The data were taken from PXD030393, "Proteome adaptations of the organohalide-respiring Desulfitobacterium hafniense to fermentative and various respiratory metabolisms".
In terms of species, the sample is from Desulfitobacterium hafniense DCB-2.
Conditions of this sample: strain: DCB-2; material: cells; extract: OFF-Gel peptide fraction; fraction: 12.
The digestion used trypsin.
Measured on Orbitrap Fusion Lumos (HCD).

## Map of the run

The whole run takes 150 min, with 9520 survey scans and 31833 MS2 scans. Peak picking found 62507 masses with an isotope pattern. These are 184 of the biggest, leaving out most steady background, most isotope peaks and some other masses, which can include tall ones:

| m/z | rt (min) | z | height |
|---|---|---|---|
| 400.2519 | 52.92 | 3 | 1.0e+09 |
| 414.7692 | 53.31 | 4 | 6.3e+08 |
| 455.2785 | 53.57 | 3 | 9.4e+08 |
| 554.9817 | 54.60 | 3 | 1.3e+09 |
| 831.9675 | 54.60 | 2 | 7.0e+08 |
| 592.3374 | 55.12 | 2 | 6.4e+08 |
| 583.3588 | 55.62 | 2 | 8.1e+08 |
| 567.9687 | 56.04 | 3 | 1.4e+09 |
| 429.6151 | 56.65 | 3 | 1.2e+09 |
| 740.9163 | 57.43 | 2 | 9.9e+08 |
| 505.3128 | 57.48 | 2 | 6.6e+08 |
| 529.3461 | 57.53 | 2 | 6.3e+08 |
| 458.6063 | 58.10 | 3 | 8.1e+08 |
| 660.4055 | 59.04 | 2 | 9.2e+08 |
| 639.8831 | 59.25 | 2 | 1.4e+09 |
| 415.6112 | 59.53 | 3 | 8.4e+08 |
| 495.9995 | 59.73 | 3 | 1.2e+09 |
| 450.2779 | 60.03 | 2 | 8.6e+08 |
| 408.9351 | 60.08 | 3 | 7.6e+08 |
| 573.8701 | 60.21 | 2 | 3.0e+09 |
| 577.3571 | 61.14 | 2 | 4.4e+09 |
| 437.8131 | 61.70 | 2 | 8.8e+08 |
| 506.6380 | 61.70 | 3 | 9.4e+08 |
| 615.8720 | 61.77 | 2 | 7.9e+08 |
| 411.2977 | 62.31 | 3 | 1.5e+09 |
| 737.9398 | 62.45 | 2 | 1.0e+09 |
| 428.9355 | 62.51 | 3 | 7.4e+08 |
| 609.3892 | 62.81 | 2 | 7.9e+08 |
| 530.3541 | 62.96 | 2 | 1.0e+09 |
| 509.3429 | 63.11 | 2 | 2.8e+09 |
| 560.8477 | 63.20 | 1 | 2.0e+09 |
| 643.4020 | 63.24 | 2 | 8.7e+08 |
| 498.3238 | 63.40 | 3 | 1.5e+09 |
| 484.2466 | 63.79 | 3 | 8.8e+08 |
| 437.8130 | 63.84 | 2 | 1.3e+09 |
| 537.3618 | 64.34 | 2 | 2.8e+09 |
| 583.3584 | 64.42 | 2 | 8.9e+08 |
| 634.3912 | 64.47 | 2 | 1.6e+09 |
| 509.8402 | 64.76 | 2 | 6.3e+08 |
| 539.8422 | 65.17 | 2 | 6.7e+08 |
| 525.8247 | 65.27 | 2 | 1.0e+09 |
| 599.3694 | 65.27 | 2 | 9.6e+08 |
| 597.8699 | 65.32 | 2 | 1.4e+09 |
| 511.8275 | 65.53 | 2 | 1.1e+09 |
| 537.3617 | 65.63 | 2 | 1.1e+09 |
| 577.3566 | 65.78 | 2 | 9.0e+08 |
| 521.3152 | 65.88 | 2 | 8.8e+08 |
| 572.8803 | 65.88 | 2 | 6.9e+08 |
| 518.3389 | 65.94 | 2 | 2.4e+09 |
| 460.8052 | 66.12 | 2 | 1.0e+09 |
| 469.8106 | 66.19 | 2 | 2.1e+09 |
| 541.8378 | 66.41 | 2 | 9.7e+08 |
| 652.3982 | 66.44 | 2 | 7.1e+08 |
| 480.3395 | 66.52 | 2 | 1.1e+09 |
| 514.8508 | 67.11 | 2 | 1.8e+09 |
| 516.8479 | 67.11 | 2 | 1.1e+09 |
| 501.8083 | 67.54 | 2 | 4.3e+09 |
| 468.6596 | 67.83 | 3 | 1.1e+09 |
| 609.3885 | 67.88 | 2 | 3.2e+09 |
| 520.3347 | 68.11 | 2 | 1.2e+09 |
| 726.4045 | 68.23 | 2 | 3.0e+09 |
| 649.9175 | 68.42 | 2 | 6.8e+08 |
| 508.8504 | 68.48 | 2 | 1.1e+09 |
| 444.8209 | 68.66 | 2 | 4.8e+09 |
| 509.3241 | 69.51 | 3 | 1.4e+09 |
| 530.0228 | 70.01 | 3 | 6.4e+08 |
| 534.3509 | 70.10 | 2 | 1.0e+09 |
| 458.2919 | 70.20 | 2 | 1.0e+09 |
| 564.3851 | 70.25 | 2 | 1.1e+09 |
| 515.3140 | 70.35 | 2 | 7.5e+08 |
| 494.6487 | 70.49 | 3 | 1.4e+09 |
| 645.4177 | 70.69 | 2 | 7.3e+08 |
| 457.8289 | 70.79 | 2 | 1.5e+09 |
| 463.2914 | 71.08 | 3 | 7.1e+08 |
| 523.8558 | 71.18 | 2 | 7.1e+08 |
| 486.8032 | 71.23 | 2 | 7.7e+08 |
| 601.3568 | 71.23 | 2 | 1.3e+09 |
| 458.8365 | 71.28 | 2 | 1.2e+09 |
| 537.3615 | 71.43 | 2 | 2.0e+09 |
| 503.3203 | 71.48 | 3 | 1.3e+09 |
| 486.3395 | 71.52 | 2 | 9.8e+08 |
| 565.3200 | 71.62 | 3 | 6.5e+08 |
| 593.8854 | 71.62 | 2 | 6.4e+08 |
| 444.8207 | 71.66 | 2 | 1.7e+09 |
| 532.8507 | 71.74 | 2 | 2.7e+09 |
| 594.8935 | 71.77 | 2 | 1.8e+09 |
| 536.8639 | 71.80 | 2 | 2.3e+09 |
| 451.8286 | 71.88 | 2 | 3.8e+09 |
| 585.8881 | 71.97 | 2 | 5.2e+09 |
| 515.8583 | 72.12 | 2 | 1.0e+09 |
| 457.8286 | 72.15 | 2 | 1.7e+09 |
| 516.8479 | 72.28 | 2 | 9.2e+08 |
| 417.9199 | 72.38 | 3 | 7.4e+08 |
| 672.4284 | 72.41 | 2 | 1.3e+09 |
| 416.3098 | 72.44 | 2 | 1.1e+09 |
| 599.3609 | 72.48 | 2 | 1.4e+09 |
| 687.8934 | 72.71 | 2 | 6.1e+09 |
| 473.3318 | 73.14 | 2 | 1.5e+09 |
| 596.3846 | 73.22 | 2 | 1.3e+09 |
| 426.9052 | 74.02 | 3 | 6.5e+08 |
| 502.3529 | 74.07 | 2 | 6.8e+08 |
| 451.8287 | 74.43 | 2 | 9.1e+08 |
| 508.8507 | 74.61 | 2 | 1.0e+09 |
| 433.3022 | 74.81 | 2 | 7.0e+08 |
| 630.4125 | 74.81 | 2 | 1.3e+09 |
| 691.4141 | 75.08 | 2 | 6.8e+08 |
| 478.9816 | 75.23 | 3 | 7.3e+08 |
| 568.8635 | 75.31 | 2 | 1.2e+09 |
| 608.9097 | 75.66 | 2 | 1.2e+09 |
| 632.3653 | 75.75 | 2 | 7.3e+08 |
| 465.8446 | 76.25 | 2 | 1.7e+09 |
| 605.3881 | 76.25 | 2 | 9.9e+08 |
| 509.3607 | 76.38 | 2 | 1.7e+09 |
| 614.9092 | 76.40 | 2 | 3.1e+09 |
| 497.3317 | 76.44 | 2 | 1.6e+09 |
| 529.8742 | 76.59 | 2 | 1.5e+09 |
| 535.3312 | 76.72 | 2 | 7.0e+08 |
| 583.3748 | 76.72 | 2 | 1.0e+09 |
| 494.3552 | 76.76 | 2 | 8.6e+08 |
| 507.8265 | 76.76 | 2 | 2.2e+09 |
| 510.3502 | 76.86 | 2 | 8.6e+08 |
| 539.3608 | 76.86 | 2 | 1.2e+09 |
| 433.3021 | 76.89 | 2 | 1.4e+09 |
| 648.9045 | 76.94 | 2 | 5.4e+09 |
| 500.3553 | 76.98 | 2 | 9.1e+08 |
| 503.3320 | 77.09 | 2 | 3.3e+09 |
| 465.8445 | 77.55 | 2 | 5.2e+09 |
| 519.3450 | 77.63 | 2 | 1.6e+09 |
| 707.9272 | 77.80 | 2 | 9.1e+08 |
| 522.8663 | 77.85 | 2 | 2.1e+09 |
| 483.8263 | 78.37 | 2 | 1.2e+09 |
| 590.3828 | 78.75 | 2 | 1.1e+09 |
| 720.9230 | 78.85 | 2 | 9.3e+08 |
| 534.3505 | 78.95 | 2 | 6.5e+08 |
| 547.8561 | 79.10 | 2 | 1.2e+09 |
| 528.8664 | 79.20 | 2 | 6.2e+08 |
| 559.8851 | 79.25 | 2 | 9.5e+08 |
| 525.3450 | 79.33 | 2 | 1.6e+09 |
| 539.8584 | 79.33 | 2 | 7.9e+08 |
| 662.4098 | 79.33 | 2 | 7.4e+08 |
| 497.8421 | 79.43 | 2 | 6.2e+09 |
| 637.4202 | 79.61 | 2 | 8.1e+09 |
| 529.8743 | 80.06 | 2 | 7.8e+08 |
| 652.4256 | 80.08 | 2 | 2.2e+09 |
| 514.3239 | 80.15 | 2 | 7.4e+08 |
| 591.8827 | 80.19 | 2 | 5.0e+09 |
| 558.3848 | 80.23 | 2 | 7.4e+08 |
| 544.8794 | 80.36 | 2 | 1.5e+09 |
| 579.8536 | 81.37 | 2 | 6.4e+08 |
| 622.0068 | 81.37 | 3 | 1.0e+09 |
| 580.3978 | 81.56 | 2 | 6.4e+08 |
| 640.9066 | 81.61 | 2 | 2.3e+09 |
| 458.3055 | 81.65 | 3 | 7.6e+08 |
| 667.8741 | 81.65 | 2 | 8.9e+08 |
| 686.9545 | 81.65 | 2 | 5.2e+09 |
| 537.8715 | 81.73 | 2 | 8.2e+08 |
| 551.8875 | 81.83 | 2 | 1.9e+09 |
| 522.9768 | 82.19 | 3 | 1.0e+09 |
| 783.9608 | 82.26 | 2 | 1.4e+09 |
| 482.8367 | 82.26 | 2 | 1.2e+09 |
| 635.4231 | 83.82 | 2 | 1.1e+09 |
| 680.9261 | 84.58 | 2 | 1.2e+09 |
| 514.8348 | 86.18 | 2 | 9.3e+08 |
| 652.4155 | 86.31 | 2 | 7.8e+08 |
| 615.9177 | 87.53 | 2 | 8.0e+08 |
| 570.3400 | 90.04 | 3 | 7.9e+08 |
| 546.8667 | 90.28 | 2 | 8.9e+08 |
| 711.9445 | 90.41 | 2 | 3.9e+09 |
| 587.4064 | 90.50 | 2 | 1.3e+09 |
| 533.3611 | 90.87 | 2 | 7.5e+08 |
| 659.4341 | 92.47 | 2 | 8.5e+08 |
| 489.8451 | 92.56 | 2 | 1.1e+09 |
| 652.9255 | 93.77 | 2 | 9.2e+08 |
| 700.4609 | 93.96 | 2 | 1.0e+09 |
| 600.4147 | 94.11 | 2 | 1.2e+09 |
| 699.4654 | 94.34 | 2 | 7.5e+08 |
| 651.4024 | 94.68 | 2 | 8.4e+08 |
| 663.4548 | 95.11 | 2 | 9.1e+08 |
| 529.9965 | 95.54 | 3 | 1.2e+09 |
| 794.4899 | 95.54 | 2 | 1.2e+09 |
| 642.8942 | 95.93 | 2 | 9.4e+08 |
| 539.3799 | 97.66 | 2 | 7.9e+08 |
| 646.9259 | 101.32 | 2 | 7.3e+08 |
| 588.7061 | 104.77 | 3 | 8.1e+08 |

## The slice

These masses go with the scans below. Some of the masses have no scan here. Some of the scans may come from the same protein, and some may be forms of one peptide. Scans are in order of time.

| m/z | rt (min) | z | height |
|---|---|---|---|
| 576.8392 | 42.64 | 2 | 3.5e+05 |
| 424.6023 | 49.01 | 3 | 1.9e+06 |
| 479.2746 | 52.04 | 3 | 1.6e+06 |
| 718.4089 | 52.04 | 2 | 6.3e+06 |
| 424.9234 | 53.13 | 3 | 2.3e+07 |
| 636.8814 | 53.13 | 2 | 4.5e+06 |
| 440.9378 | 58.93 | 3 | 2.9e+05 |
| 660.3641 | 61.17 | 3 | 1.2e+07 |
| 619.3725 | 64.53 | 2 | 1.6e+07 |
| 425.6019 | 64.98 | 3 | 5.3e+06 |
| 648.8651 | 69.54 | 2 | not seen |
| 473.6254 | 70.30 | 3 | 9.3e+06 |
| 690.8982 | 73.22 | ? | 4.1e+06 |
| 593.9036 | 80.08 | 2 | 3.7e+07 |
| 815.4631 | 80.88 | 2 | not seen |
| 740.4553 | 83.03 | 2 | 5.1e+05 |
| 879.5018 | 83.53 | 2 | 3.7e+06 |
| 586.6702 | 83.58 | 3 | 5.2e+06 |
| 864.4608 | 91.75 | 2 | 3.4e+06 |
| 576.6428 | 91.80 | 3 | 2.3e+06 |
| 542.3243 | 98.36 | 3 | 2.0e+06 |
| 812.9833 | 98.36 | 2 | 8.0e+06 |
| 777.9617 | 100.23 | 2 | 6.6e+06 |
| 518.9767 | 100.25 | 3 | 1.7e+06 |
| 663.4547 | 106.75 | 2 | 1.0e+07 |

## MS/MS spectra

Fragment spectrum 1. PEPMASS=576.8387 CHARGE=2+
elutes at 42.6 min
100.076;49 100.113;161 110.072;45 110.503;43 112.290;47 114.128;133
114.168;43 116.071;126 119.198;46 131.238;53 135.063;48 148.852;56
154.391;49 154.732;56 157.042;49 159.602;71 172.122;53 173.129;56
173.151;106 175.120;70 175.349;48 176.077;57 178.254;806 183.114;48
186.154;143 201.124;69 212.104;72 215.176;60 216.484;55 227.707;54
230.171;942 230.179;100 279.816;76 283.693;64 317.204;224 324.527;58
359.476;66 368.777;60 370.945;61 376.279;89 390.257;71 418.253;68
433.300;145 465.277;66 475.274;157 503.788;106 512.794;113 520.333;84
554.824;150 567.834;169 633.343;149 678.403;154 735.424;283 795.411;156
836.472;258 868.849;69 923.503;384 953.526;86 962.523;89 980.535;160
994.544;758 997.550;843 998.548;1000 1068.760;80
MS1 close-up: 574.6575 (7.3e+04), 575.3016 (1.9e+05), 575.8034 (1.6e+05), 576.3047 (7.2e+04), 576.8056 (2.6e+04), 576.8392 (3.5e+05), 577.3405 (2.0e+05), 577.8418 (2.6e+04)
Peptide matches:
- [TMT6plex]-STGTGSGK[TMT6plex]	0.99
Ions assigned: 376.279 (y1), 433.300 (y2), 520.333 (y3), 678.403 (y5), 735.424 (y6), 836.472 (y7), 317.204 (b1), 418.253 (b2), 475.274 (b3), 633.343 (b5), 390.257 (a2), 567.834 (parent-H2O²⁺), 230.171 (tag ion)

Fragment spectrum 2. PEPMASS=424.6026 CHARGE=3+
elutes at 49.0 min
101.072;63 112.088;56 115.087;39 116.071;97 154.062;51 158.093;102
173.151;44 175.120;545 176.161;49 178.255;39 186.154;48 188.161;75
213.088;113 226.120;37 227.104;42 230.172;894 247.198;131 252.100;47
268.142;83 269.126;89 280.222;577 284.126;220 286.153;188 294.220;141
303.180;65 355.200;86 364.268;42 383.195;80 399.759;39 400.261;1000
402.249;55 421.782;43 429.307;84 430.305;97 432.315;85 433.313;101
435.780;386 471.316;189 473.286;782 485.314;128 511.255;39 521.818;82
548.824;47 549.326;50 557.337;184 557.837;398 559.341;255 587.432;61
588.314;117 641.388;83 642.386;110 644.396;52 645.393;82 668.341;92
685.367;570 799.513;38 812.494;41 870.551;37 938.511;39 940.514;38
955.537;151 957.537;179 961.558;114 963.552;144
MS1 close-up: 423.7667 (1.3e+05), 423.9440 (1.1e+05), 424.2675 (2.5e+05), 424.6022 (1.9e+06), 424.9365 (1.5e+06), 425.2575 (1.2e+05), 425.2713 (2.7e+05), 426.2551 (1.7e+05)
Peptide matches: no peptide assigned

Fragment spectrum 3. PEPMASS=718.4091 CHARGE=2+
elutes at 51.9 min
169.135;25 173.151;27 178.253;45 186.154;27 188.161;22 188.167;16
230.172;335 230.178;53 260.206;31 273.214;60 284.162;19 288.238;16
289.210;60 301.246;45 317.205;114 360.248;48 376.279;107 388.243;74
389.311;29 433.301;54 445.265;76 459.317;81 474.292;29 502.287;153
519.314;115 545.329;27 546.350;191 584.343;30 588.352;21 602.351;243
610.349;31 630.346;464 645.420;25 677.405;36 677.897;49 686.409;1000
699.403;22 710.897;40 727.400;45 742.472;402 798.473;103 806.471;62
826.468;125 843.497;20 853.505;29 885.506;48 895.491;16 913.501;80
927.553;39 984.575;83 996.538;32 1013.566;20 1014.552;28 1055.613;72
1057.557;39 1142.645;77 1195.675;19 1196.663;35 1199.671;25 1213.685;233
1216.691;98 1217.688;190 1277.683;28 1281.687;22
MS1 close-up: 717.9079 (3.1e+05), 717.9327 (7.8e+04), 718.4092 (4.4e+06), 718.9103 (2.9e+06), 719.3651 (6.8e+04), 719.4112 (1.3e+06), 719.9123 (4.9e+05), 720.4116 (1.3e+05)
Peptide matches:
- [TMT6plex]-SAGGQPVSM[Oxidation]K[TMT6plex]	0.99
Ions assigned: 376.279 (y1), 610.349 (y3), 806.471 (y5), 317.205 (b1), 388.243 (b2), 445.265 (b3), 502.287 (b4), 630.346 (b5), 727.400 (b6), 826.468 (b7), 913.501 (b8), 459.317 (y2-CH4SO), 546.350 (y3-CH4SO), 645.420 (y4-CH4SO), 742.472 (y5-CH4SO), 927.553 (y7-CH4SO), 984.575 (y8-CH4SO), 1055.613 (y9-CH4SO), 895.491 (b8-H2O), 996.538 (b9-CH4SO), 289.210 (a1), 360.248 (a2), 474.292 (a4), 602.351 (a5), 699.403 (a6), 798.473 (a7), 885.506 (a8), 686.409 (parent-CH4SO²⁺), 284.162 (internal PVS), 230.172 (tag ion)

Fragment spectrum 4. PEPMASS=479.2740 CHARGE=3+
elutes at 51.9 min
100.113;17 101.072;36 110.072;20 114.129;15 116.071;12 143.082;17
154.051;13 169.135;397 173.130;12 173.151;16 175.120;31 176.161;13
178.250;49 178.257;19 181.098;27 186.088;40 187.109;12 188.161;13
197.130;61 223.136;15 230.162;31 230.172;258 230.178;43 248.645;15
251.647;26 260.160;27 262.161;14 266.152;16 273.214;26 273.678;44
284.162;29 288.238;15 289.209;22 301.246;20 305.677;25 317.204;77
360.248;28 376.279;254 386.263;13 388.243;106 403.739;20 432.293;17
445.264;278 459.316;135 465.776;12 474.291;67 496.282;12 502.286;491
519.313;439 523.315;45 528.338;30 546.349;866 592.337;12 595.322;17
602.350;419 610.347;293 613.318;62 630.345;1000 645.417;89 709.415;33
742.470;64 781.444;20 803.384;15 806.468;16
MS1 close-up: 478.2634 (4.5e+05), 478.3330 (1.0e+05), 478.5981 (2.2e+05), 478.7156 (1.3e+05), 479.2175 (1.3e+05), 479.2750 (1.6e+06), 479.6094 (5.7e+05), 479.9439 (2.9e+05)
Same neutral mass as scan 3, at another charge and at about the same time. The peaks in common include that scan's b1, b2, b3, b4, b5, y1, y3 and y5.
Peptide matches:
- [TMT6plex]-SAGGQPVSM[Oxidation]K[TMT6plex]	0.99
Ions assigned: 376.279 (y1), 523.315 (y2), 262.161 (y2²⁺), 610.347 (y3), 305.677 (y3²⁺), 709.415 (y4), 806.468 (y5), 403.739 (y5²⁺), 496.282 (y7²⁺), 317.204 (b1), 388.243 (b2), 445.264 (b3), 502.286 (b4), 630.345 (b5), 459.316 (y2-CH4SO), 230.162 (y2-CH4SO²⁺), 546.349 (y3-CH4SO), 592.337 (y3-H2O), 273.678 (y3-CH4SO²⁺), 645.417 (y4-CH4SO), 742.470 (y5-CH4SO), 613.318 (b5-NH3), 289.209 (a1), 360.248 (a2), 474.291 (a4), 602.350 (a5), 169.135 (internal PV-CO), 186.088 (internal GQ), 187.109 (internal VS), 197.130 (internal PV), 266.152 (internal PVS-H2O), 284.162 (internal PVS), 101.072 (Imm-Q), 230.172 (tag ion)

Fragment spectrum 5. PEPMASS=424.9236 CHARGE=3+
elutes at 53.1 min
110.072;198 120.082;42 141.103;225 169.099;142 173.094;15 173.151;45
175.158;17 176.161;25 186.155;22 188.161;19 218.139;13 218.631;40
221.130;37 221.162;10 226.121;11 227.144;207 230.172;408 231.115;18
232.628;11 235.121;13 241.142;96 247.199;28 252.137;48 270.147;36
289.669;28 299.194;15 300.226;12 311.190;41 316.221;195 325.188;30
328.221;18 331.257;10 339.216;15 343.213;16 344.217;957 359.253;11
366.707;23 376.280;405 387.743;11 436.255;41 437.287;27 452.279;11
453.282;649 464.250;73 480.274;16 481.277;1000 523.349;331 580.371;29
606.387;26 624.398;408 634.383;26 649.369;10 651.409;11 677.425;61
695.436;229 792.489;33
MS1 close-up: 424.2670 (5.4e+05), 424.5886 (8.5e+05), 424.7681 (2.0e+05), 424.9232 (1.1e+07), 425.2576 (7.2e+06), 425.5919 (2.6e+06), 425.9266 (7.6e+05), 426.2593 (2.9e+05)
Peptide matches:
- [TMT6plex]-NHPATFK[TMT6plex]	0.99
Ions assigned: 376.280 (y1), 523.349 (y2), 624.398 (y3), 695.436 (y4), 792.489 (y5), 344.217 (b1), 481.277 (b2), 241.142 (b2²⁺), 289.669 (b3²⁺), 649.369 (b4), 325.188 (b4²⁺), 359.253 (y1-NH3), 606.387 (y3-H2O), 677.425 (y4-H2O), 339.216 (y4-H2O²⁺), 387.743 (y5-H2O²⁺), 464.250 (b2-NH3), 232.628 (b2-NH3²⁺), 366.707 (b5-H2O²⁺), 316.221 (a1), 453.282 (a2), 141.103 (internal PA-CO), 169.099 (internal PA), 173.094 (internal AT), 235.121 (internal HP), 252.137 (internal PAT-H2O), 270.147 (internal PAT), 110.072 (Imm-H), 120.082 (Imm-F), 230.172 (tag ion)

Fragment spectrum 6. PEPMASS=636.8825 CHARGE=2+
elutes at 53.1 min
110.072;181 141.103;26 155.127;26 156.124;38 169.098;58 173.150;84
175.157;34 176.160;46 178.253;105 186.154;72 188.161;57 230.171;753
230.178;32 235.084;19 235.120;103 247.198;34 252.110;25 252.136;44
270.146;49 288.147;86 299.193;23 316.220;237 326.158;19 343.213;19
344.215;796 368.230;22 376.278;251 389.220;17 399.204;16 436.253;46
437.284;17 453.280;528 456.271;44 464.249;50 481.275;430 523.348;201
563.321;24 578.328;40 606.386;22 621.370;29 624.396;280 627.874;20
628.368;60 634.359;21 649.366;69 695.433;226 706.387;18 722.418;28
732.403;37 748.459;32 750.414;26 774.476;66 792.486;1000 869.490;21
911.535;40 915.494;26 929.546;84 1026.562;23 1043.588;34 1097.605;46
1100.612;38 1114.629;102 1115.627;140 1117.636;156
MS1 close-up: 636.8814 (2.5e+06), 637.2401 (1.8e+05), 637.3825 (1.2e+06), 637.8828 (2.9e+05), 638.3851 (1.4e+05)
Same neutral mass as scan 5, at another charge and at about the same time. Shared peaks include scan 5's b1, b2, b4, y1, y2, y3, y4 and y5.
Peptide matches:
- [TMT6plex]-NHPATFK[TMT6plex]	0.99
Ions assigned: 376.278 (y1), 523.348 (y2), 624.396 (y3), 695.433 (y4), 792.486 (y5), 929.546 (y6), 344.215 (b1), 481.275 (b2), 578.328 (b3), 649.366 (b4), 750.414 (b5), 606.386 (y3-H2O), 774.476 (y5-H2O), 911.535 (y6-H2O), 456.271 (y6-H2O²⁺), 464.249 (b2-NH3), 732.403 (b5-H2O), 316.220 (a1), 453.280 (a2), 621.370 (a4), 722.418 (a5), 627.874 (parent-H2O²⁺), 628.368 (parent-NH3²⁺), 141.103 (internal PA-CO), 169.098 (internal PA), 235.120 (internal HP), 252.136 (internal PAT-H2O), 270.146 (internal PAT), 110.072 (Imm-H), 230.171 (tag ion)

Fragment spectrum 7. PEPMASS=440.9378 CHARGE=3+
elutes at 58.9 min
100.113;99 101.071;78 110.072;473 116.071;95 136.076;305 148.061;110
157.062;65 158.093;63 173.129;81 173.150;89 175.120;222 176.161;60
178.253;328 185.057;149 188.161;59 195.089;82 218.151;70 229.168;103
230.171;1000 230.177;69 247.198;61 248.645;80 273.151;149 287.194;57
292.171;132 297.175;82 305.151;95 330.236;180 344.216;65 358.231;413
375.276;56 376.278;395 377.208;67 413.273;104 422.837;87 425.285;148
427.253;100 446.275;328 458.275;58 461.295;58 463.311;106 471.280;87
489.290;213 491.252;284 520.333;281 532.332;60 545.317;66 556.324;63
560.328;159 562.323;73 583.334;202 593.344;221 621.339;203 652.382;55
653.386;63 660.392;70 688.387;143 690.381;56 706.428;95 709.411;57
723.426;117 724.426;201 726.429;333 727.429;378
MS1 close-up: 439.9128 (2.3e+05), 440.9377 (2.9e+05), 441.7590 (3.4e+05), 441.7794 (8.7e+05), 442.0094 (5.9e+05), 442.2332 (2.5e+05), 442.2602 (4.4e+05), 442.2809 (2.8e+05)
Peptide matches:
- [TMT6plex]-TGTAQIGSK[TMT6plex]	0.99
Ions assigned: 376.278 (y1), 463.311 (y2), 520.333 (y3), 489.290 (b3), 560.328 (b4), 688.387 (b5), 458.275 (y7-H2O²⁺), 471.280 (b3-H2O), 461.295 (a3), 532.332 (a4), 660.392 (a5), 101.071 (Imm-Q), 230.171 (tag ion)

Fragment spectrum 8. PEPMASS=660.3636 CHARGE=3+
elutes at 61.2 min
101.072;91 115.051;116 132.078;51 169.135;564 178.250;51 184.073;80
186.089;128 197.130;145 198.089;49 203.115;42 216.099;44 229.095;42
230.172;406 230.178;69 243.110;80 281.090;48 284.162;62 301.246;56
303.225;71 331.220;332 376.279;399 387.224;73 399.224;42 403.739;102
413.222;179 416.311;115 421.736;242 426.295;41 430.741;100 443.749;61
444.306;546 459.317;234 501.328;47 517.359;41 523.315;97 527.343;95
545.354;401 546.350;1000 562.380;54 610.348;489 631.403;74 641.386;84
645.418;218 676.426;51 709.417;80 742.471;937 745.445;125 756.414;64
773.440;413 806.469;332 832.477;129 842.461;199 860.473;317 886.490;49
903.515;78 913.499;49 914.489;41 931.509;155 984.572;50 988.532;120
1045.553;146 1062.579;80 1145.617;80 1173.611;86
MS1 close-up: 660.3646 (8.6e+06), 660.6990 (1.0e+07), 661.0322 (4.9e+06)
Relative to scan 3, the neutral mass is about 543.27 Da heavier. Shared peaks include scan 3's y1, y3 and y5. Shifted by that mass: that scan's b1 to 860.473 (b6 here), b2 to 931.509 (b7 here), b3 to 988.532 (b8 here), b4 to 1045.553 (b9 here), b5 to 1173.611 (b10 here).
Peptide matches:
- [TMT6plex]-TITNNSAGGQPVSM[Oxidation]K[TMT6plex]	0.99
Ions assigned: 376.279 (y1), 523.315 (y2), 610.348 (y3), 709.417 (y4), 806.469 (y5), 403.739 (y5²⁺), 331.220 (b1), 444.306 (b2), 545.354 (b3), 773.440 (b5), 860.473 (b6), 931.509 (b7), 988.532 (b8), 1045.553 (b9), 1173.611 (b10), 459.317 (y2-CH4SO), 546.350 (y3-CH4SO), 645.418 (y4-CH4SO), 742.471 (y5-CH4SO), 984.572 (y8-CH4SO), 426.295 (b2-H2O), 527.343 (b3-H2O), 641.386 (b4-H2O), 756.414 (b5-NH3), 842.461 (b6-H2O), 913.499 (b7-H2O), 914.489 (b7-NH3), 303.225 (a1), 416.311 (a2), 517.359 (a3), 745.445 (a5), 832.477 (a6), 903.515 (a7), 1145.617 (a10), 115.051 (internal GG), 169.135 (internal PV-CO), 186.089 (internal GQ), 197.130 (internal PV), 198.089 (internal TN-H2O), 216.099 (internal TN), 229.095 (internal NN), 243.110 (internal GGQ), 284.162 (internal PVS), 101.072 (Imm-Q), 230.172 (tag ion)

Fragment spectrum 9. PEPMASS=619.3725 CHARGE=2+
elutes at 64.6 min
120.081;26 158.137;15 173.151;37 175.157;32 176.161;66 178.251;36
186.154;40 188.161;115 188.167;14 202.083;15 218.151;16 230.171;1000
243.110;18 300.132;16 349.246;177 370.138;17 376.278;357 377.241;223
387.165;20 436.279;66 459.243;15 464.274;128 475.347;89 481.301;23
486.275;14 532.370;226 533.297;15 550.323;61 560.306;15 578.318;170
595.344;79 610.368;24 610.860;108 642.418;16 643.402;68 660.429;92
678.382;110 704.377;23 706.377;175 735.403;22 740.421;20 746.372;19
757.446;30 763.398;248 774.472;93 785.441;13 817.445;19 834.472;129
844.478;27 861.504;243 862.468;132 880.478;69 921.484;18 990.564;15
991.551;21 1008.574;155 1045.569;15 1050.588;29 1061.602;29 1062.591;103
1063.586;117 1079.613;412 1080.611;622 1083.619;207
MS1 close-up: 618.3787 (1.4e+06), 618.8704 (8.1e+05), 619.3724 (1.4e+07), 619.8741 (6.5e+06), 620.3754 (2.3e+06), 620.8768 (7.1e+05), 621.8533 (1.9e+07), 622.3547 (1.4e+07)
Peptide matches:
- [TMT6plex]-FSNQGVK[TMT6plex]	0.99
Ions assigned: 376.278 (y1), 475.347 (y2), 532.370 (y3), 660.429 (y4), 774.472 (y5), 861.504 (y6), 377.241 (b1), 464.274 (b2), 578.318 (b3), 706.377 (b4), 763.398 (b5), 862.468 (b6), 642.418 (y4-H2O), 643.402 (y4-NH3), 757.446 (y5-NH3), 844.478 (y6-NH3), 560.306 (b3-H2O), 746.372 (b5-NH3), 349.246 (a1), 436.279 (a2), 550.323 (a3), 678.382 (a4), 735.403 (a5), 834.472 (a6), 610.368 (parent-H2O²⁺), 610.860 (parent-NH3²⁺), 202.083 (internal SN), 243.110 (internal NQ), 300.132 (internal NQG), 387.165 (internal SNQG), 120.081 (Imm-F), 230.171 (tag ion)

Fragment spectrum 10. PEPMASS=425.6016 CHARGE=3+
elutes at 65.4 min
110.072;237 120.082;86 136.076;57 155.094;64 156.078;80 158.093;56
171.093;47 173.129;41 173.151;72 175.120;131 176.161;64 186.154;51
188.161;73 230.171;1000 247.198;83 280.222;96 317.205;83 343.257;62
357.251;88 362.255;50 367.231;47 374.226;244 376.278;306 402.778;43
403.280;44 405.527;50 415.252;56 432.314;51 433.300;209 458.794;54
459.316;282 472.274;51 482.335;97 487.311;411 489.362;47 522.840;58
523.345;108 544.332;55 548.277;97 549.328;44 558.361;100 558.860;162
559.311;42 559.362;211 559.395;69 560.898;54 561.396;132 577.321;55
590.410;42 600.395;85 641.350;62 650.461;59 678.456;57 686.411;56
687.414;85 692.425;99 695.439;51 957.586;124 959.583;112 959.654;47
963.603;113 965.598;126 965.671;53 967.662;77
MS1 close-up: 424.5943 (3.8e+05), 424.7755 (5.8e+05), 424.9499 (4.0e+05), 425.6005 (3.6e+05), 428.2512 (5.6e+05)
Peptide matches:
- [TMT6plex]-SGLINQGK[TMT6plex]	0.90
Ions assigned: 376.278 (y1), 433.300 (y2), 317.205 (b1), 374.226 (b2), 487.311 (b3), 600.395 (b4), 544.332 (y3-NH3), 459.316 (a3), 230.171 (tag ion)

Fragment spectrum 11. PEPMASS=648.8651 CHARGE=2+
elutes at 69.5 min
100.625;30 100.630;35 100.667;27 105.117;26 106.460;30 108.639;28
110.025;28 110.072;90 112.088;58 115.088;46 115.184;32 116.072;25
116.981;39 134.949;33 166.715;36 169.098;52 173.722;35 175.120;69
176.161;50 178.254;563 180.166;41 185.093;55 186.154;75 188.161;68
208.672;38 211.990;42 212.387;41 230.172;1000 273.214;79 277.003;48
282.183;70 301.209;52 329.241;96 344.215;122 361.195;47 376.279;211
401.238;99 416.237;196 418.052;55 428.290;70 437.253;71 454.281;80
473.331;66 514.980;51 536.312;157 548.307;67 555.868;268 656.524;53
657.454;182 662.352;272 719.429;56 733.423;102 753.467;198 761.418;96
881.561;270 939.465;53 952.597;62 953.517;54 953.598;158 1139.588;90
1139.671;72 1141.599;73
Peptide matches:
- [TMT6plex]-NGFNVC[Carbamidomethyl]K[TMT6plex]	0.99
Ions assigned: 376.279 (y1), 536.312 (y2), 953.517 (y6), 344.215 (b1), 401.238 (b2), 548.307 (b3), 662.352 (b4), 761.418 (b5), 733.423 (a5), 230.172 (tag ion)

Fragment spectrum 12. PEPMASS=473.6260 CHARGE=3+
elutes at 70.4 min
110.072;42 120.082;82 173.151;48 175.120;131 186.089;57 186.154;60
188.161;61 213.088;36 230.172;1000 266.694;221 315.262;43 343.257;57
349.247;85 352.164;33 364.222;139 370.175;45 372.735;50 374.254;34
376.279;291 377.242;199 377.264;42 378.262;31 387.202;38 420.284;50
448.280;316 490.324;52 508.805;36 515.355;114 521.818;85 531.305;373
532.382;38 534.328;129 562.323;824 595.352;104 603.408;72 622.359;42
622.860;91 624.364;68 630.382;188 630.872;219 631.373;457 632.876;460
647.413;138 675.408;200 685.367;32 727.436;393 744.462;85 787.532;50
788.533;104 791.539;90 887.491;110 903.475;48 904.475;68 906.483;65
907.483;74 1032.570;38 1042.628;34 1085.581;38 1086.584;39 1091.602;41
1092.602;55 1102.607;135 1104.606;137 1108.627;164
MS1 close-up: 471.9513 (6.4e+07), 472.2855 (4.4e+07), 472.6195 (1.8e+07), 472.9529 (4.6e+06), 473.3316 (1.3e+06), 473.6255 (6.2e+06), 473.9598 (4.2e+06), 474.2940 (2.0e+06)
Peptide matches:
- [TMT6plex]-FANLPDRK[TMT6plex]	0.99
Ions assigned: 376.279 (y1), 532.382 (y2), 266.694 (y2²⁺), 647.413 (y3), 744.462 (y4), 372.735 (y4²⁺), 1042.628 (y7), 521.818 (y7²⁺), 377.242 (b1), 448.280 (b2), 562.323 (b3), 675.408 (b4), 887.491 (b6), 515.355 (y2-NH3), 630.382 (y3-NH3), 727.436 (y4-NH3), 364.222 (y4-NH3²⁺), 349.247 (a1), 420.284 (a2), 534.328 (a3), 186.089 (internal AN), 213.088 (internal PD), 120.082 (Imm-F), 230.172 (tag ion)

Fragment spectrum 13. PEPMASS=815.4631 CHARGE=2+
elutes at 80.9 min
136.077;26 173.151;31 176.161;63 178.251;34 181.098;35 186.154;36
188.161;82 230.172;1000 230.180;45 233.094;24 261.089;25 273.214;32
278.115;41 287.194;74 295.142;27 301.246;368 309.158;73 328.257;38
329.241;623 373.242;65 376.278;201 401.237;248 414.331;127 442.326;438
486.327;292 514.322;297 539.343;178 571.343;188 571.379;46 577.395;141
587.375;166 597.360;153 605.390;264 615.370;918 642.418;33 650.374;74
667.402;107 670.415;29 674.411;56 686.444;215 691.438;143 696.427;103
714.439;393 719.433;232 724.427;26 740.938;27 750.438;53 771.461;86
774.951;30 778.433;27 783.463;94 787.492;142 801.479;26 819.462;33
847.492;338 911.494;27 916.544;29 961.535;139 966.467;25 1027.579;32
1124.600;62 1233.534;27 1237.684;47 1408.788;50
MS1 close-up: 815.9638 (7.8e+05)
Peptide matches:
- [TMT6plex]-VIYNPM[Oxidation]QYK[TMT6plex]	0.99
Ions assigned: 376.278 (y1), 539.343 (y2), 667.402 (y3), 911.494 (y5), 329.241 (b1), 442.326 (b2), 605.390 (b3), 719.433 (b4), 650.374 (y3-NH3), 750.438 (y4-CH4SO), 847.492 (y5-CH4SO), 961.535 (y6-CH4SO), 1124.600 (y7-CH4SO), 1237.684 (y8-CH4SO), 587.375 (b3-H2O), 1027.579 (b7-CH4SO), 301.246 (a1), 414.331 (a2), 577.395 (a3), 691.438 (a4), 783.463 (parent-CH4SO²⁺), 136.077 (Imm-Y), 230.172 (tag ion)

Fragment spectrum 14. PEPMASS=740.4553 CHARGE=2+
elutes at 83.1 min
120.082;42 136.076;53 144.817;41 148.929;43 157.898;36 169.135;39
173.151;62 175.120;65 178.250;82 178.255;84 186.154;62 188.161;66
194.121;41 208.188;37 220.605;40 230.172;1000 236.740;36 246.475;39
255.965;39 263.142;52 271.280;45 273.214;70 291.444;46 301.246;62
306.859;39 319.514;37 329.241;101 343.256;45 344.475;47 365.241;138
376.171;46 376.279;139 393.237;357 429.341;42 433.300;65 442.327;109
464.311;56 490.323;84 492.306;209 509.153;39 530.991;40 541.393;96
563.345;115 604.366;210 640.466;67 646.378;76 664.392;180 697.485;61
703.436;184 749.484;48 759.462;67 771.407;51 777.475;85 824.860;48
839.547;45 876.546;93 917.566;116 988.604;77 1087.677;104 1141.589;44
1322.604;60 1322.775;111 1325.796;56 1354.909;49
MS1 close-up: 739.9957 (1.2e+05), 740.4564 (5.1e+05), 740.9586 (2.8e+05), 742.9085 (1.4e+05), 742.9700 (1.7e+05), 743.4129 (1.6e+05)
Peptide matches:
- [TMT6plex]-YVATIVNGGK[TMT6plex]	0.99
Ions assigned: 376.279 (y1), 433.300 (y2), 490.323 (y3), 604.366 (y4), 703.436 (y5), 917.566 (y7), 988.604 (y8), 1087.677 (y9), 393.237 (b1), 492.306 (b2), 563.345 (b3), 664.392 (b4), 777.475 (b5), 876.546 (b6), 646.378 (b4-H2O), 759.462 (b5-H2O), 365.241 (a1), 464.311 (a2), 749.484 (a5), 136.076 (Imm-Y), 230.172 (tag ion)

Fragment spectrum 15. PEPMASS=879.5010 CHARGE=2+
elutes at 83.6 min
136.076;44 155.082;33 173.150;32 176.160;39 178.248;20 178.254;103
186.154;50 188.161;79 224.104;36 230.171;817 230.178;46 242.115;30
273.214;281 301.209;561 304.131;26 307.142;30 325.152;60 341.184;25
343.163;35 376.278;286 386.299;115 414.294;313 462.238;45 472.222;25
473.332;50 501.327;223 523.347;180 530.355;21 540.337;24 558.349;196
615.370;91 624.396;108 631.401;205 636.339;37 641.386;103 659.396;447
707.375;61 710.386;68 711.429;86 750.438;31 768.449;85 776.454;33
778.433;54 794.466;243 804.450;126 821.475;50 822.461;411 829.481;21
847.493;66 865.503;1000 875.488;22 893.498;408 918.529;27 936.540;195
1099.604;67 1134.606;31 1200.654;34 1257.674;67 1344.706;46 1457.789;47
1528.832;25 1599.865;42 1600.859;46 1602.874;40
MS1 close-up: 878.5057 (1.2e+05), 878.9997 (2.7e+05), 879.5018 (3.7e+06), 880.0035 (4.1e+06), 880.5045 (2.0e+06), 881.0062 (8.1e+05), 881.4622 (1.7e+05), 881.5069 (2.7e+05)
Peptide matches:
- [TMT6plex]-ALSGTYAPGSTFK[TMT6plex]	0.99
Ions assigned: 376.278 (y1), 523.347 (y2), 624.396 (y3), 711.429 (y4), 768.449 (y5), 865.503 (y6), 936.540 (y7), 1099.604 (y8), 1200.654 (y9), 1257.674 (y10), 1344.706 (y11), 1457.789 (y12), 301.209 (b1), 414.294 (b2), 501.327 (b3), 558.349 (b4), 659.396 (b5), 822.461 (b6), 893.498 (b7), 1134.606 (b10), 750.438 (y5-H2O), 847.493 (y6-H2O), 918.529 (y7-H2O), 540.337 (b4-H2O), 641.386 (b5-H2O), 804.450 (b6-H2O), 875.488 (b7-H2O), 273.214 (a1), 386.299 (a2), 473.332 (a3), 530.355 (a4), 631.401 (a5), 794.466 (a6), 155.082 (internal PG), 224.104 (internal PGS-H2O), 242.115 (internal PGS), 343.163 (internal PGST), 136.076 (Imm-Y), 230.171 (tag ion)

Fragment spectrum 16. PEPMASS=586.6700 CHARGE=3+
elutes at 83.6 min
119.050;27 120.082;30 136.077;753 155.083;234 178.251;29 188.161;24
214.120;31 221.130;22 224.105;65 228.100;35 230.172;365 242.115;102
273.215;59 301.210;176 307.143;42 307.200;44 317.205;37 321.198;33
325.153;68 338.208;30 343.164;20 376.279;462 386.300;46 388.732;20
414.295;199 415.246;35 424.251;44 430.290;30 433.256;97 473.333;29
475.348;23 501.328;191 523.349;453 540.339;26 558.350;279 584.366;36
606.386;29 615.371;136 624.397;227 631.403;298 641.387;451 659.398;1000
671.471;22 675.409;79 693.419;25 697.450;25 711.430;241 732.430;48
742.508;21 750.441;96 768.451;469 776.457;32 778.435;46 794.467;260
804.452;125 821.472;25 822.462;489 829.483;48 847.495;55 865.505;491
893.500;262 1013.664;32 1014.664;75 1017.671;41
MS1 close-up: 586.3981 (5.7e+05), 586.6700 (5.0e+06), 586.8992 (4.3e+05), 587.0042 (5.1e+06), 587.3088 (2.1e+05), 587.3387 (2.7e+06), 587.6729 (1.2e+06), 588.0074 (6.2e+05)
Same neutral mass as scan 15, at another charge and at about the same time. Recurring here: scan 15's b6, b7, y1, y2, y3, y4, y5 and y6.
Peptide matches:
- [TMT6plex]-ALSGTYAPGSTFK[TMT6plex]	0.99
Ions assigned: 376.279 (y1), 523.349 (y2), 624.397 (y3), 711.430 (y4), 768.451 (y5), 865.505 (y6), 433.256 (y6²⁺), 301.210 (b1), 414.295 (b2), 501.328 (b3), 558.350 (b4), 659.398 (b5), 822.462 (b6), 893.500 (b7), 606.386 (y3-H2O), 693.419 (y4-H2O), 750.441 (y5-H2O), 847.495 (y6-H2O), 424.251 (y6-H2O²⁺), 540.339 (b4-H2O), 641.387 (b5-H2O), 804.452 (b6-H2O), 273.215 (a1), 386.300 (a2), 473.333 (a3), 631.403 (a5), 794.467 (a6), 155.083 (internal PG), 224.105 (internal PGS-H2O), 242.115 (internal PGS), 343.164 (internal PGST), 120.082 (Imm-F), 136.077 (Imm-Y), 230.172 (tag ion)

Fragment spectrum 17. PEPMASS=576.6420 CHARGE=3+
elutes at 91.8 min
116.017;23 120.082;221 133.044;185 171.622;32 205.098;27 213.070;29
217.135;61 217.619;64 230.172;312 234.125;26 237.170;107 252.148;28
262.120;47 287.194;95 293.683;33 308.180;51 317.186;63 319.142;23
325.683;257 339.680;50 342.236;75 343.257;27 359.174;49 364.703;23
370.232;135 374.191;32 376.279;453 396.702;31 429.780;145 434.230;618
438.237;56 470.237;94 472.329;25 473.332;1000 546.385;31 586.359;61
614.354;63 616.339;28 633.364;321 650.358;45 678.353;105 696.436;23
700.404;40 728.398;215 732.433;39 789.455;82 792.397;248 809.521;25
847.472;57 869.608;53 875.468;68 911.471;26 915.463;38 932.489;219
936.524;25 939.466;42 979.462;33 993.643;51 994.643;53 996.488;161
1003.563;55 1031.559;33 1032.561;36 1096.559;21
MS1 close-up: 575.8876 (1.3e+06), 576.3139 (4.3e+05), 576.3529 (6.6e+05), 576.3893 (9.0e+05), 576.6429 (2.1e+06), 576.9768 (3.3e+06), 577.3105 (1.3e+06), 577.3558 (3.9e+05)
Peptide matches:
- [TMT6plex]-GM[Oxidation]PFNFGVC[Carbamidomethyl]PK[TMT6plex]	0.99
Ions assigned: 376.279 (y1), 473.332 (y2), 237.170 (y2²⁺), 633.364 (y3), 317.186 (y3²⁺), 732.433 (y4), 789.455 (y5), 936.524 (y6), 287.194 (b1), 434.230 (b2), 678.353 (b4), 792.397 (b5), 939.466 (b6), 996.488 (b7), 616.339 (y3-NH3), 370.232 (b2-CH4SO), 614.354 (b4-CH4SO), 728.398 (b5-CH4SO), 875.468 (b6-CH4SO), 932.489 (b7-CH4SO), 979.462 (b7-NH3), 1031.559 (b8-CH4SO), 650.358 (a4), 911.471 (a6), 205.098 (internal FG), 234.125 (internal FN-CO), 262.120 (internal FN), 319.142 (internal NFG), 359.174 (internal PFN), 120.082 (Imm-F), 133.044 (Imm-C(cam)), 230.172 (tag ion), 1032.561 (b8-CH4SO 13C)

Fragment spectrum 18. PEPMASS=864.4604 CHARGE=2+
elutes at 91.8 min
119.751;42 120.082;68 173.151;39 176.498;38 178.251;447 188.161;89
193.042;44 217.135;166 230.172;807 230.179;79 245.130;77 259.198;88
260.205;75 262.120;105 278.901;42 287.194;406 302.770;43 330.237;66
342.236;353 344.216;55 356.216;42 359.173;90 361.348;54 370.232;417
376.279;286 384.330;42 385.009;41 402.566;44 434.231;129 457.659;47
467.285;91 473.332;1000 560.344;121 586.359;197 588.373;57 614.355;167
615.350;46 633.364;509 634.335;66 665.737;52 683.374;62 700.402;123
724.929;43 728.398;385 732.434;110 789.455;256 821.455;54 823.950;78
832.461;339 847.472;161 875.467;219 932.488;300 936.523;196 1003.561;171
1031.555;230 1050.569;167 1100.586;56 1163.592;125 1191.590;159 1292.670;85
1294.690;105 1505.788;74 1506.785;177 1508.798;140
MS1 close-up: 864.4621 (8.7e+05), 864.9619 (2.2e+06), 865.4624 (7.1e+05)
The same neutral mass as scan 17, at another charge and at about the same time. Shared peaks include scan 17's b1, b2, y1, y2, y3, y4, y5 and y6.
Peptide matches:
- [TMT6plex]-GM[Oxidation]PFNFGVC[Carbamidomethyl]PK[TMT6plex]	0.99
Ions assigned: 376.279 (y1), 473.332 (y2), 633.364 (y3), 732.434 (y4), 789.455 (y5), 936.523 (y6), 1050.569 (y7), 1294.690 (y9), 287.194 (b1), 434.231 (b2), 615.350 (y3-H2O), 370.232 (b2-CH4SO), 467.285 (b3-CH4SO), 614.355 (b4-CH4SO), 728.398 (b5-CH4SO), 875.467 (b6-CH4SO), 932.488 (b7-CH4SO), 1031.555 (b8-CH4SO), 1191.590 (b9-CH4SO), 259.198 (a1), 832.461 (parent-CH4SO²⁺), 359.173 (internal PFN), 120.082 (Imm-F), 230.172 (tag ion)

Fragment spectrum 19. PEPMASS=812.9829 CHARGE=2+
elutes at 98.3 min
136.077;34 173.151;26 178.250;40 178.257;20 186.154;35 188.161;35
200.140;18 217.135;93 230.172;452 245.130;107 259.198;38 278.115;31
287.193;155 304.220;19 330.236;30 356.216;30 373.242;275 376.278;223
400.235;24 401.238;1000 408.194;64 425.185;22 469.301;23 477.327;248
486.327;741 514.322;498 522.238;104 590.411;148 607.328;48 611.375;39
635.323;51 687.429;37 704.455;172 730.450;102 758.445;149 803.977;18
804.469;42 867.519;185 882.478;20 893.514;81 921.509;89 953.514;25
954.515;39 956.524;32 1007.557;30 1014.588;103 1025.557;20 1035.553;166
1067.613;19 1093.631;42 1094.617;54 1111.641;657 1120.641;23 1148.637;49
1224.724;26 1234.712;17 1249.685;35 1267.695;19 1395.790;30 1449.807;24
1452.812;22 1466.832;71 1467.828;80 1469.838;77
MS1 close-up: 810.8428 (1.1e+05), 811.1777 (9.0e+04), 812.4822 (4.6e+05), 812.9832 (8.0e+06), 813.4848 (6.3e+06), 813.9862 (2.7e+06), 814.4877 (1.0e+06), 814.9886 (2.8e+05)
Peptide matches:
- [TMT6plex]-GNIPFYNLTK[TMT6plex]	0.99
Ions assigned: 376.278 (y1), 477.327 (y2), 590.411 (y3), 704.455 (y4), 867.519 (y5), 1014.588 (y6), 1111.641 (y7), 1224.724 (y8), 287.193 (b1), 401.238 (b2), 514.322 (b3), 611.375 (b4), 758.445 (b5), 921.509 (b6), 1035.553 (b7), 1148.637 (b8), 1249.685 (b9), 687.429 (y4-NH3), 1093.631 (y7-H2O), 1094.617 (y7-NH3), 259.198 (a1), 373.242 (a2), 486.327 (a3), 730.450 (a5), 893.514 (a6), 1007.557 (a7), 1120.641 (a8), 803.977 (parent-H2O²⁺), 804.469 (parent-NH3²⁺), 217.135 (internal PF-CO), 245.130 (internal PF), 278.115 (internal YN), 408.194 (internal PFY), 425.185 (internal FYN), 522.238 (internal PFYN), 635.323 (internal PFYNL), 136.077 (Imm-Y), 230.172 (tag ion)

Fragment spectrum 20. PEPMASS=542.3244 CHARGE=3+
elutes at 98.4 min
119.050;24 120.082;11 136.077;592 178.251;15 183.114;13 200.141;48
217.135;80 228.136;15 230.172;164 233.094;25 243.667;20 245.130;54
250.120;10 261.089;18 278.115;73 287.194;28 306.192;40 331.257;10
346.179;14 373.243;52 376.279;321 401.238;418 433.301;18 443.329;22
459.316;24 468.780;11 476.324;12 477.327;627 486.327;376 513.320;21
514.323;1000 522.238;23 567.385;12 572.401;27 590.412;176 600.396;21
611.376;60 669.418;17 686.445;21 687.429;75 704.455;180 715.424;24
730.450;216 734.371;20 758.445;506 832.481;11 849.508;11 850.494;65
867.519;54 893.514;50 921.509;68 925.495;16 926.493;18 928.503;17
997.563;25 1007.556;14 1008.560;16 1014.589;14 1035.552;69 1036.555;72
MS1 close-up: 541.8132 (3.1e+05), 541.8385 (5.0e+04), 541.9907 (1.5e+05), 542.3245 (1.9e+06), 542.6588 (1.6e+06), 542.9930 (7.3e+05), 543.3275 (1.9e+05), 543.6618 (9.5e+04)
Same neutral mass as scan 19, in a different charge state and at about the same time. Recurring here: that scan's b6, b7, y1, y2, y3, y4, y5 and y6.
Peptide matches:
- [TMT6plex]-GNIPFYNLTK[TMT6plex]	0.99
Ions assigned: 376.279 (y1), 477.327 (y2), 590.412 (y3), 704.455 (y4), 867.519 (y5), 1014.589 (y6), 287.194 (b1), 401.238 (b2), 514.323 (b3), 611.376 (b4), 758.445 (b5), 921.509 (b6), 1035.552 (b7), 459.316 (y2-H2O), 572.401 (y3-H2O), 686.445 (y4-H2O), 687.429 (y4-NH3), 849.508 (y5-H2O), 850.494 (y5-NH3), 997.563 (y6-NH3), 373.243 (a2), 486.327 (a3), 730.450 (a5), 893.514 (a6), 1007.556 (a7), 200.141 (internal NI-CO), 217.135 (internal PF-CO), 228.136 (internal NI), 245.130 (internal PF), 250.120 (internal YN-CO), 278.115 (internal YN), 522.238 (internal PFYN), 120.082 (Imm-F), 136.077 (Imm-Y), 230.172 (tag ion), 1008.560 (a7 13C), 1036.555 (b7 13C)

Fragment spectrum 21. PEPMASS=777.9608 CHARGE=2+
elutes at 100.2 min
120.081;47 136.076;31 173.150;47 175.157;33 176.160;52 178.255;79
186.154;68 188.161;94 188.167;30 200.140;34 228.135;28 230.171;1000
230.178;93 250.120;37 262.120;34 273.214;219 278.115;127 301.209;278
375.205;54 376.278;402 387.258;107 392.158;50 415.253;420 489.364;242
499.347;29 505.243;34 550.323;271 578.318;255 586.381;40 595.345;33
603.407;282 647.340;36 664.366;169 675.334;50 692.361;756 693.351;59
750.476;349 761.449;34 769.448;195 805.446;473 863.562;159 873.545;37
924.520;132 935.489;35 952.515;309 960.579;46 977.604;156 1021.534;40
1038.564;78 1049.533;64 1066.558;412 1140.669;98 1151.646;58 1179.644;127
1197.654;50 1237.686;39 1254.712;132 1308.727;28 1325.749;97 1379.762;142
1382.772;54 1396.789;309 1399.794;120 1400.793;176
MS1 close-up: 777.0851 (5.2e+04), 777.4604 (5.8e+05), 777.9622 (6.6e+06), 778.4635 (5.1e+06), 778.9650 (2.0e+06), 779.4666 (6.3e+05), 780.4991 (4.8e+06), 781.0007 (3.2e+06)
Peptide matches:
- [TMT6plex]-ANYNLFNLK[TMT6plex]	0.99
Ions assigned: 376.278 (y1), 489.364 (y2), 603.407 (y3), 750.476 (y4), 863.562 (y5), 977.604 (y6), 1140.669 (y7), 1254.712 (y8), 301.209 (b1), 415.253 (b2), 578.318 (b3), 692.361 (b4), 805.446 (b5), 952.515 (b6), 1066.558 (b7), 1179.644 (b8), 586.381 (y3-NH3), 960.579 (y6-NH3), 1237.686 (y8-NH3), 675.334 (b4-NH3), 935.489 (b6-NH3), 1049.533 (b7-NH3), 273.214 (a1), 387.258 (a2), 550.323 (a3), 664.366 (a4), 924.520 (a6), 1038.564 (a7), 1151.646 (a8), 769.448 (parent-NH3²⁺), 200.140 (internal NL-CO), 228.135 (internal NL), 250.120 (internal NY-CO), 262.120 (internal FN), 278.115 (internal NY), 375.205 (internal NLF), 392.158 (internal NYN), 505.243 (internal NYNL), 120.081 (Imm-F), 136.076 (Imm-Y), 230.171 (tag ion)

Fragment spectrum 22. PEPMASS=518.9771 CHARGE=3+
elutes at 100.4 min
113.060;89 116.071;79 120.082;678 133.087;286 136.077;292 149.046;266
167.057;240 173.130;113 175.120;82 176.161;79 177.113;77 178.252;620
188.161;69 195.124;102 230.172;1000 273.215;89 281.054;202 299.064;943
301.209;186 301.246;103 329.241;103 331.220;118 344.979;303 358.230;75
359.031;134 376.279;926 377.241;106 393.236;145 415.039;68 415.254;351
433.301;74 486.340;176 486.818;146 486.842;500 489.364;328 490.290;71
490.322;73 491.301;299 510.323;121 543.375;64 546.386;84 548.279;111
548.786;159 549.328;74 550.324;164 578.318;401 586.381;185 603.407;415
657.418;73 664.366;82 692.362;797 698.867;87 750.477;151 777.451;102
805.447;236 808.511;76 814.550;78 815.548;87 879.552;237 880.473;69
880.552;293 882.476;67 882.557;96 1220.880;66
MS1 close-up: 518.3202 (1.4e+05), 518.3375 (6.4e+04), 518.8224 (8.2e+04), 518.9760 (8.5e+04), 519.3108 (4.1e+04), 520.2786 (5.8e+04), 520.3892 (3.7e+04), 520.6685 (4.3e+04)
The same neutral mass as scan 21, at another charge and at about the same time. The peaks in common include scan 21's b2, b3, b4, b5, y1, y2, y3 and y4.
Peptide matches:
- [TMT6plex]-ANYNLFNLK[TMT6plex]	0.99
Ions assigned: 376.279 (y1), 489.364 (y2), 603.407 (y3), 750.477 (y4), 301.209 (b1), 415.254 (b2), 578.318 (b3), 692.362 (b4), 805.447 (b5), 586.381 (y3-NH3), 273.215 (a1), 550.324 (a3), 664.366 (a4), 777.451 (a5), 120.082 (Imm-F), 136.077 (Imm-Y), 230.172 (tag ion)

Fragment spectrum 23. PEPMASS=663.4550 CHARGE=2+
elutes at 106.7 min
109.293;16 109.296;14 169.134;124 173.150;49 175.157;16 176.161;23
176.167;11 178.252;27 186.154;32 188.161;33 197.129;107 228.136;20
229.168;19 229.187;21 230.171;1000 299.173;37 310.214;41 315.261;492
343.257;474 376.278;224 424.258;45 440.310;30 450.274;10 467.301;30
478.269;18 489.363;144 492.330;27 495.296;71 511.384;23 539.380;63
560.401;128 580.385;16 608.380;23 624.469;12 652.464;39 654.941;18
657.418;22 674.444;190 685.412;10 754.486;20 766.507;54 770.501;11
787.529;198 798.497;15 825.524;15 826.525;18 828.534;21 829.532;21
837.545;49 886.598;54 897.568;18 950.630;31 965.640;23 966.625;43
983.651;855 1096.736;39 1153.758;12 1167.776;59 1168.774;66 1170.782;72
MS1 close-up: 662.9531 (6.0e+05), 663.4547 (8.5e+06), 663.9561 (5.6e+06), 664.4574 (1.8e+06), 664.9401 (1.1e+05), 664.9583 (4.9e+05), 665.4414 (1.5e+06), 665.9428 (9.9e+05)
Peptide matches:
- [TMT6plex]-IPVLNALK[TMT6plex]	0.99
Ions assigned: 376.278 (y1), 489.363 (y2), 560.401 (y3), 674.444 (y4), 787.529 (y5), 886.598 (y6), 983.651 (y7), 492.330 (y7²⁺), 343.257 (b1), 440.310 (b2), 539.380 (b3), 652.464 (b4), 766.507 (b5), 837.545 (b6), 950.630 (b7), 657.418 (y4-NH3), 770.501 (y5-NH3), 966.625 (y7-NH3), 315.261 (a1), 511.384 (a3), 624.469 (a4), 654.941 (parent-NH3²⁺), 169.134 (internal PV-CO), 197.129 (internal PV), 228.136 (internal LN), 299.173 (internal LNA), 310.214 (internal PVL), 424.258 (internal PVLN), 495.296 (internal PVLNA), 608.380 (internal PVLNAL), 230.171 (tag ion)

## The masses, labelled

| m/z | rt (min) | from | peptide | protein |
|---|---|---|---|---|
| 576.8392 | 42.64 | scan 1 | [TMT6plex]-STGTGSGK[TMT6plex] | DEAD/DEAH box helicase domain protein (B8FV51) |
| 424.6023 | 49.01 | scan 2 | no label | - |
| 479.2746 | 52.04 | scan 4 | [TMT6plex]-SAGGQPVSM[Oxidation]K[TMT6plex] | tnaA |
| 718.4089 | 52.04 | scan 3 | [TMT6plex]-SAGGQPVSM[Oxidation]K[TMT6plex] | tnaA |
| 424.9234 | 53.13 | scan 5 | [TMT6plex]-NHPATFK[TMT6plex] | DEAD/DEAH box helicase domain protein (B8FV51) |
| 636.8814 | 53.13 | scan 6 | [TMT6plex]-NHPATFK[TMT6plex] | DEAD/DEAH box helicase domain protein (B8FV51) |
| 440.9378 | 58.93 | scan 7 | [TMT6plex]-TGTAQIGSK[TMT6plex] | Penicillin-binding protein 2 (B8FVF1) |
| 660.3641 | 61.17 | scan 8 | [TMT6plex]-TITNNSAGGQPVSM[Oxidation]K[TMT6plex] | tnaA |
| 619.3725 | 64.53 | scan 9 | [TMT6plex]-FSNQGVK[TMT6plex] | trmB |
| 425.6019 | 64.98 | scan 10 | [TMT6plex]-SGLINQGK[TMT6plex] | DEAD/DEAH box helicase domain protein (B8FV51) |
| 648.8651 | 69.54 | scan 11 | [TMT6plex]-NGFNVC[Carbamidomethyl]K[TMT6plex] | DEAD/DEAH box helicase domain protein (B8FV51) |
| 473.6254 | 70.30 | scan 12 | [TMT6plex]-FANLPDRK[TMT6plex] | DEAD/DEAH box helicase domain protein (B8FV51) |
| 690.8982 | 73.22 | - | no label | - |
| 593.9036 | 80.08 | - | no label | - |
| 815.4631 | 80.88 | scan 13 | [TMT6plex]-VIYNPM[Oxidation]QYK[TMT6plex] | trmB |
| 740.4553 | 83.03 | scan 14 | [TMT6plex]-YVATIVNGGK[TMT6plex] | Penicillin-binding protein 2 (B8FVF1) |
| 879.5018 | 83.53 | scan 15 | [TMT6plex]-ALSGTYAPGSTFK[TMT6plex] | Penicillin-binding protein 2 (B8FVF1) |
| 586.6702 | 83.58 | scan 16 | [TMT6plex]-ALSGTYAPGSTFK[TMT6plex] | Penicillin-binding protein 2 (B8FVF1) |
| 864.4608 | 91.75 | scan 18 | [TMT6plex]-GM[Oxidation]PFNFGVC[Carbamidomethyl]PK[TMT6plex] | DEAD/DEAH box helicase domain protein (B8FV51) |
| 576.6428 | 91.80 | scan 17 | [TMT6plex]-GM[Oxidation]PFNFGVC[Carbamidomethyl]PK[TMT6plex] | DEAD/DEAH box helicase domain protein (B8FV51) |
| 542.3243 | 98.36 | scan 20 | [TMT6plex]-GNIPFYNLTK[TMT6plex] | DEAD/DEAH box helicase domain protein (B8FV51) |
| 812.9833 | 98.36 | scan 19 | [TMT6plex]-GNIPFYNLTK[TMT6plex] | DEAD/DEAH box helicase domain protein (B8FV51) |
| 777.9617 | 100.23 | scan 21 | [TMT6plex]-ANYNLFNLK[TMT6plex] | tnaA |
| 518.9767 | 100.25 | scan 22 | [TMT6plex]-ANYNLFNLK[TMT6plex] | tnaA |
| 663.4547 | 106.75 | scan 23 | [TMT6plex]-IPVLNALK[TMT6plex] | DEAD/DEAH box helicase domain protein (B8FV51) |

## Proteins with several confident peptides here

- Scans 1, 5, 6, 10, 11, 12, 17, 18, 19, 20 and 23: 8 peptides of DEAD/DEAH box helicase domain protein (Dhaf_0631, B8FV51). These scans cover residues 118-125, 143-149, 678-688, 705-714, 724-731, 1041-1048, 1454-1461 and 1472-1478 of its 1740 residues.
- Scans 3, 4, 8, 21 and 22: 3 peptides of Tryptophanase (tnaA, Q24Q61). These scans cover residues 38-46 and 188-202 of its 467 residues.
- Scans 7, 14, 15 and 16: 3 peptides of Penicillin-binding protein 2 (Dhaf_4348, B8FVF1). These scans cover residues 347-359, 553-562 and 632-640 of its 697 residues.
- Scans 9 and 13: 2 peptides of tRNA (guanine-N(7)-)-methyltransferase (trmB, B8G1D7). These scans cover residues 19-27 and 196-202 of its 213 residues.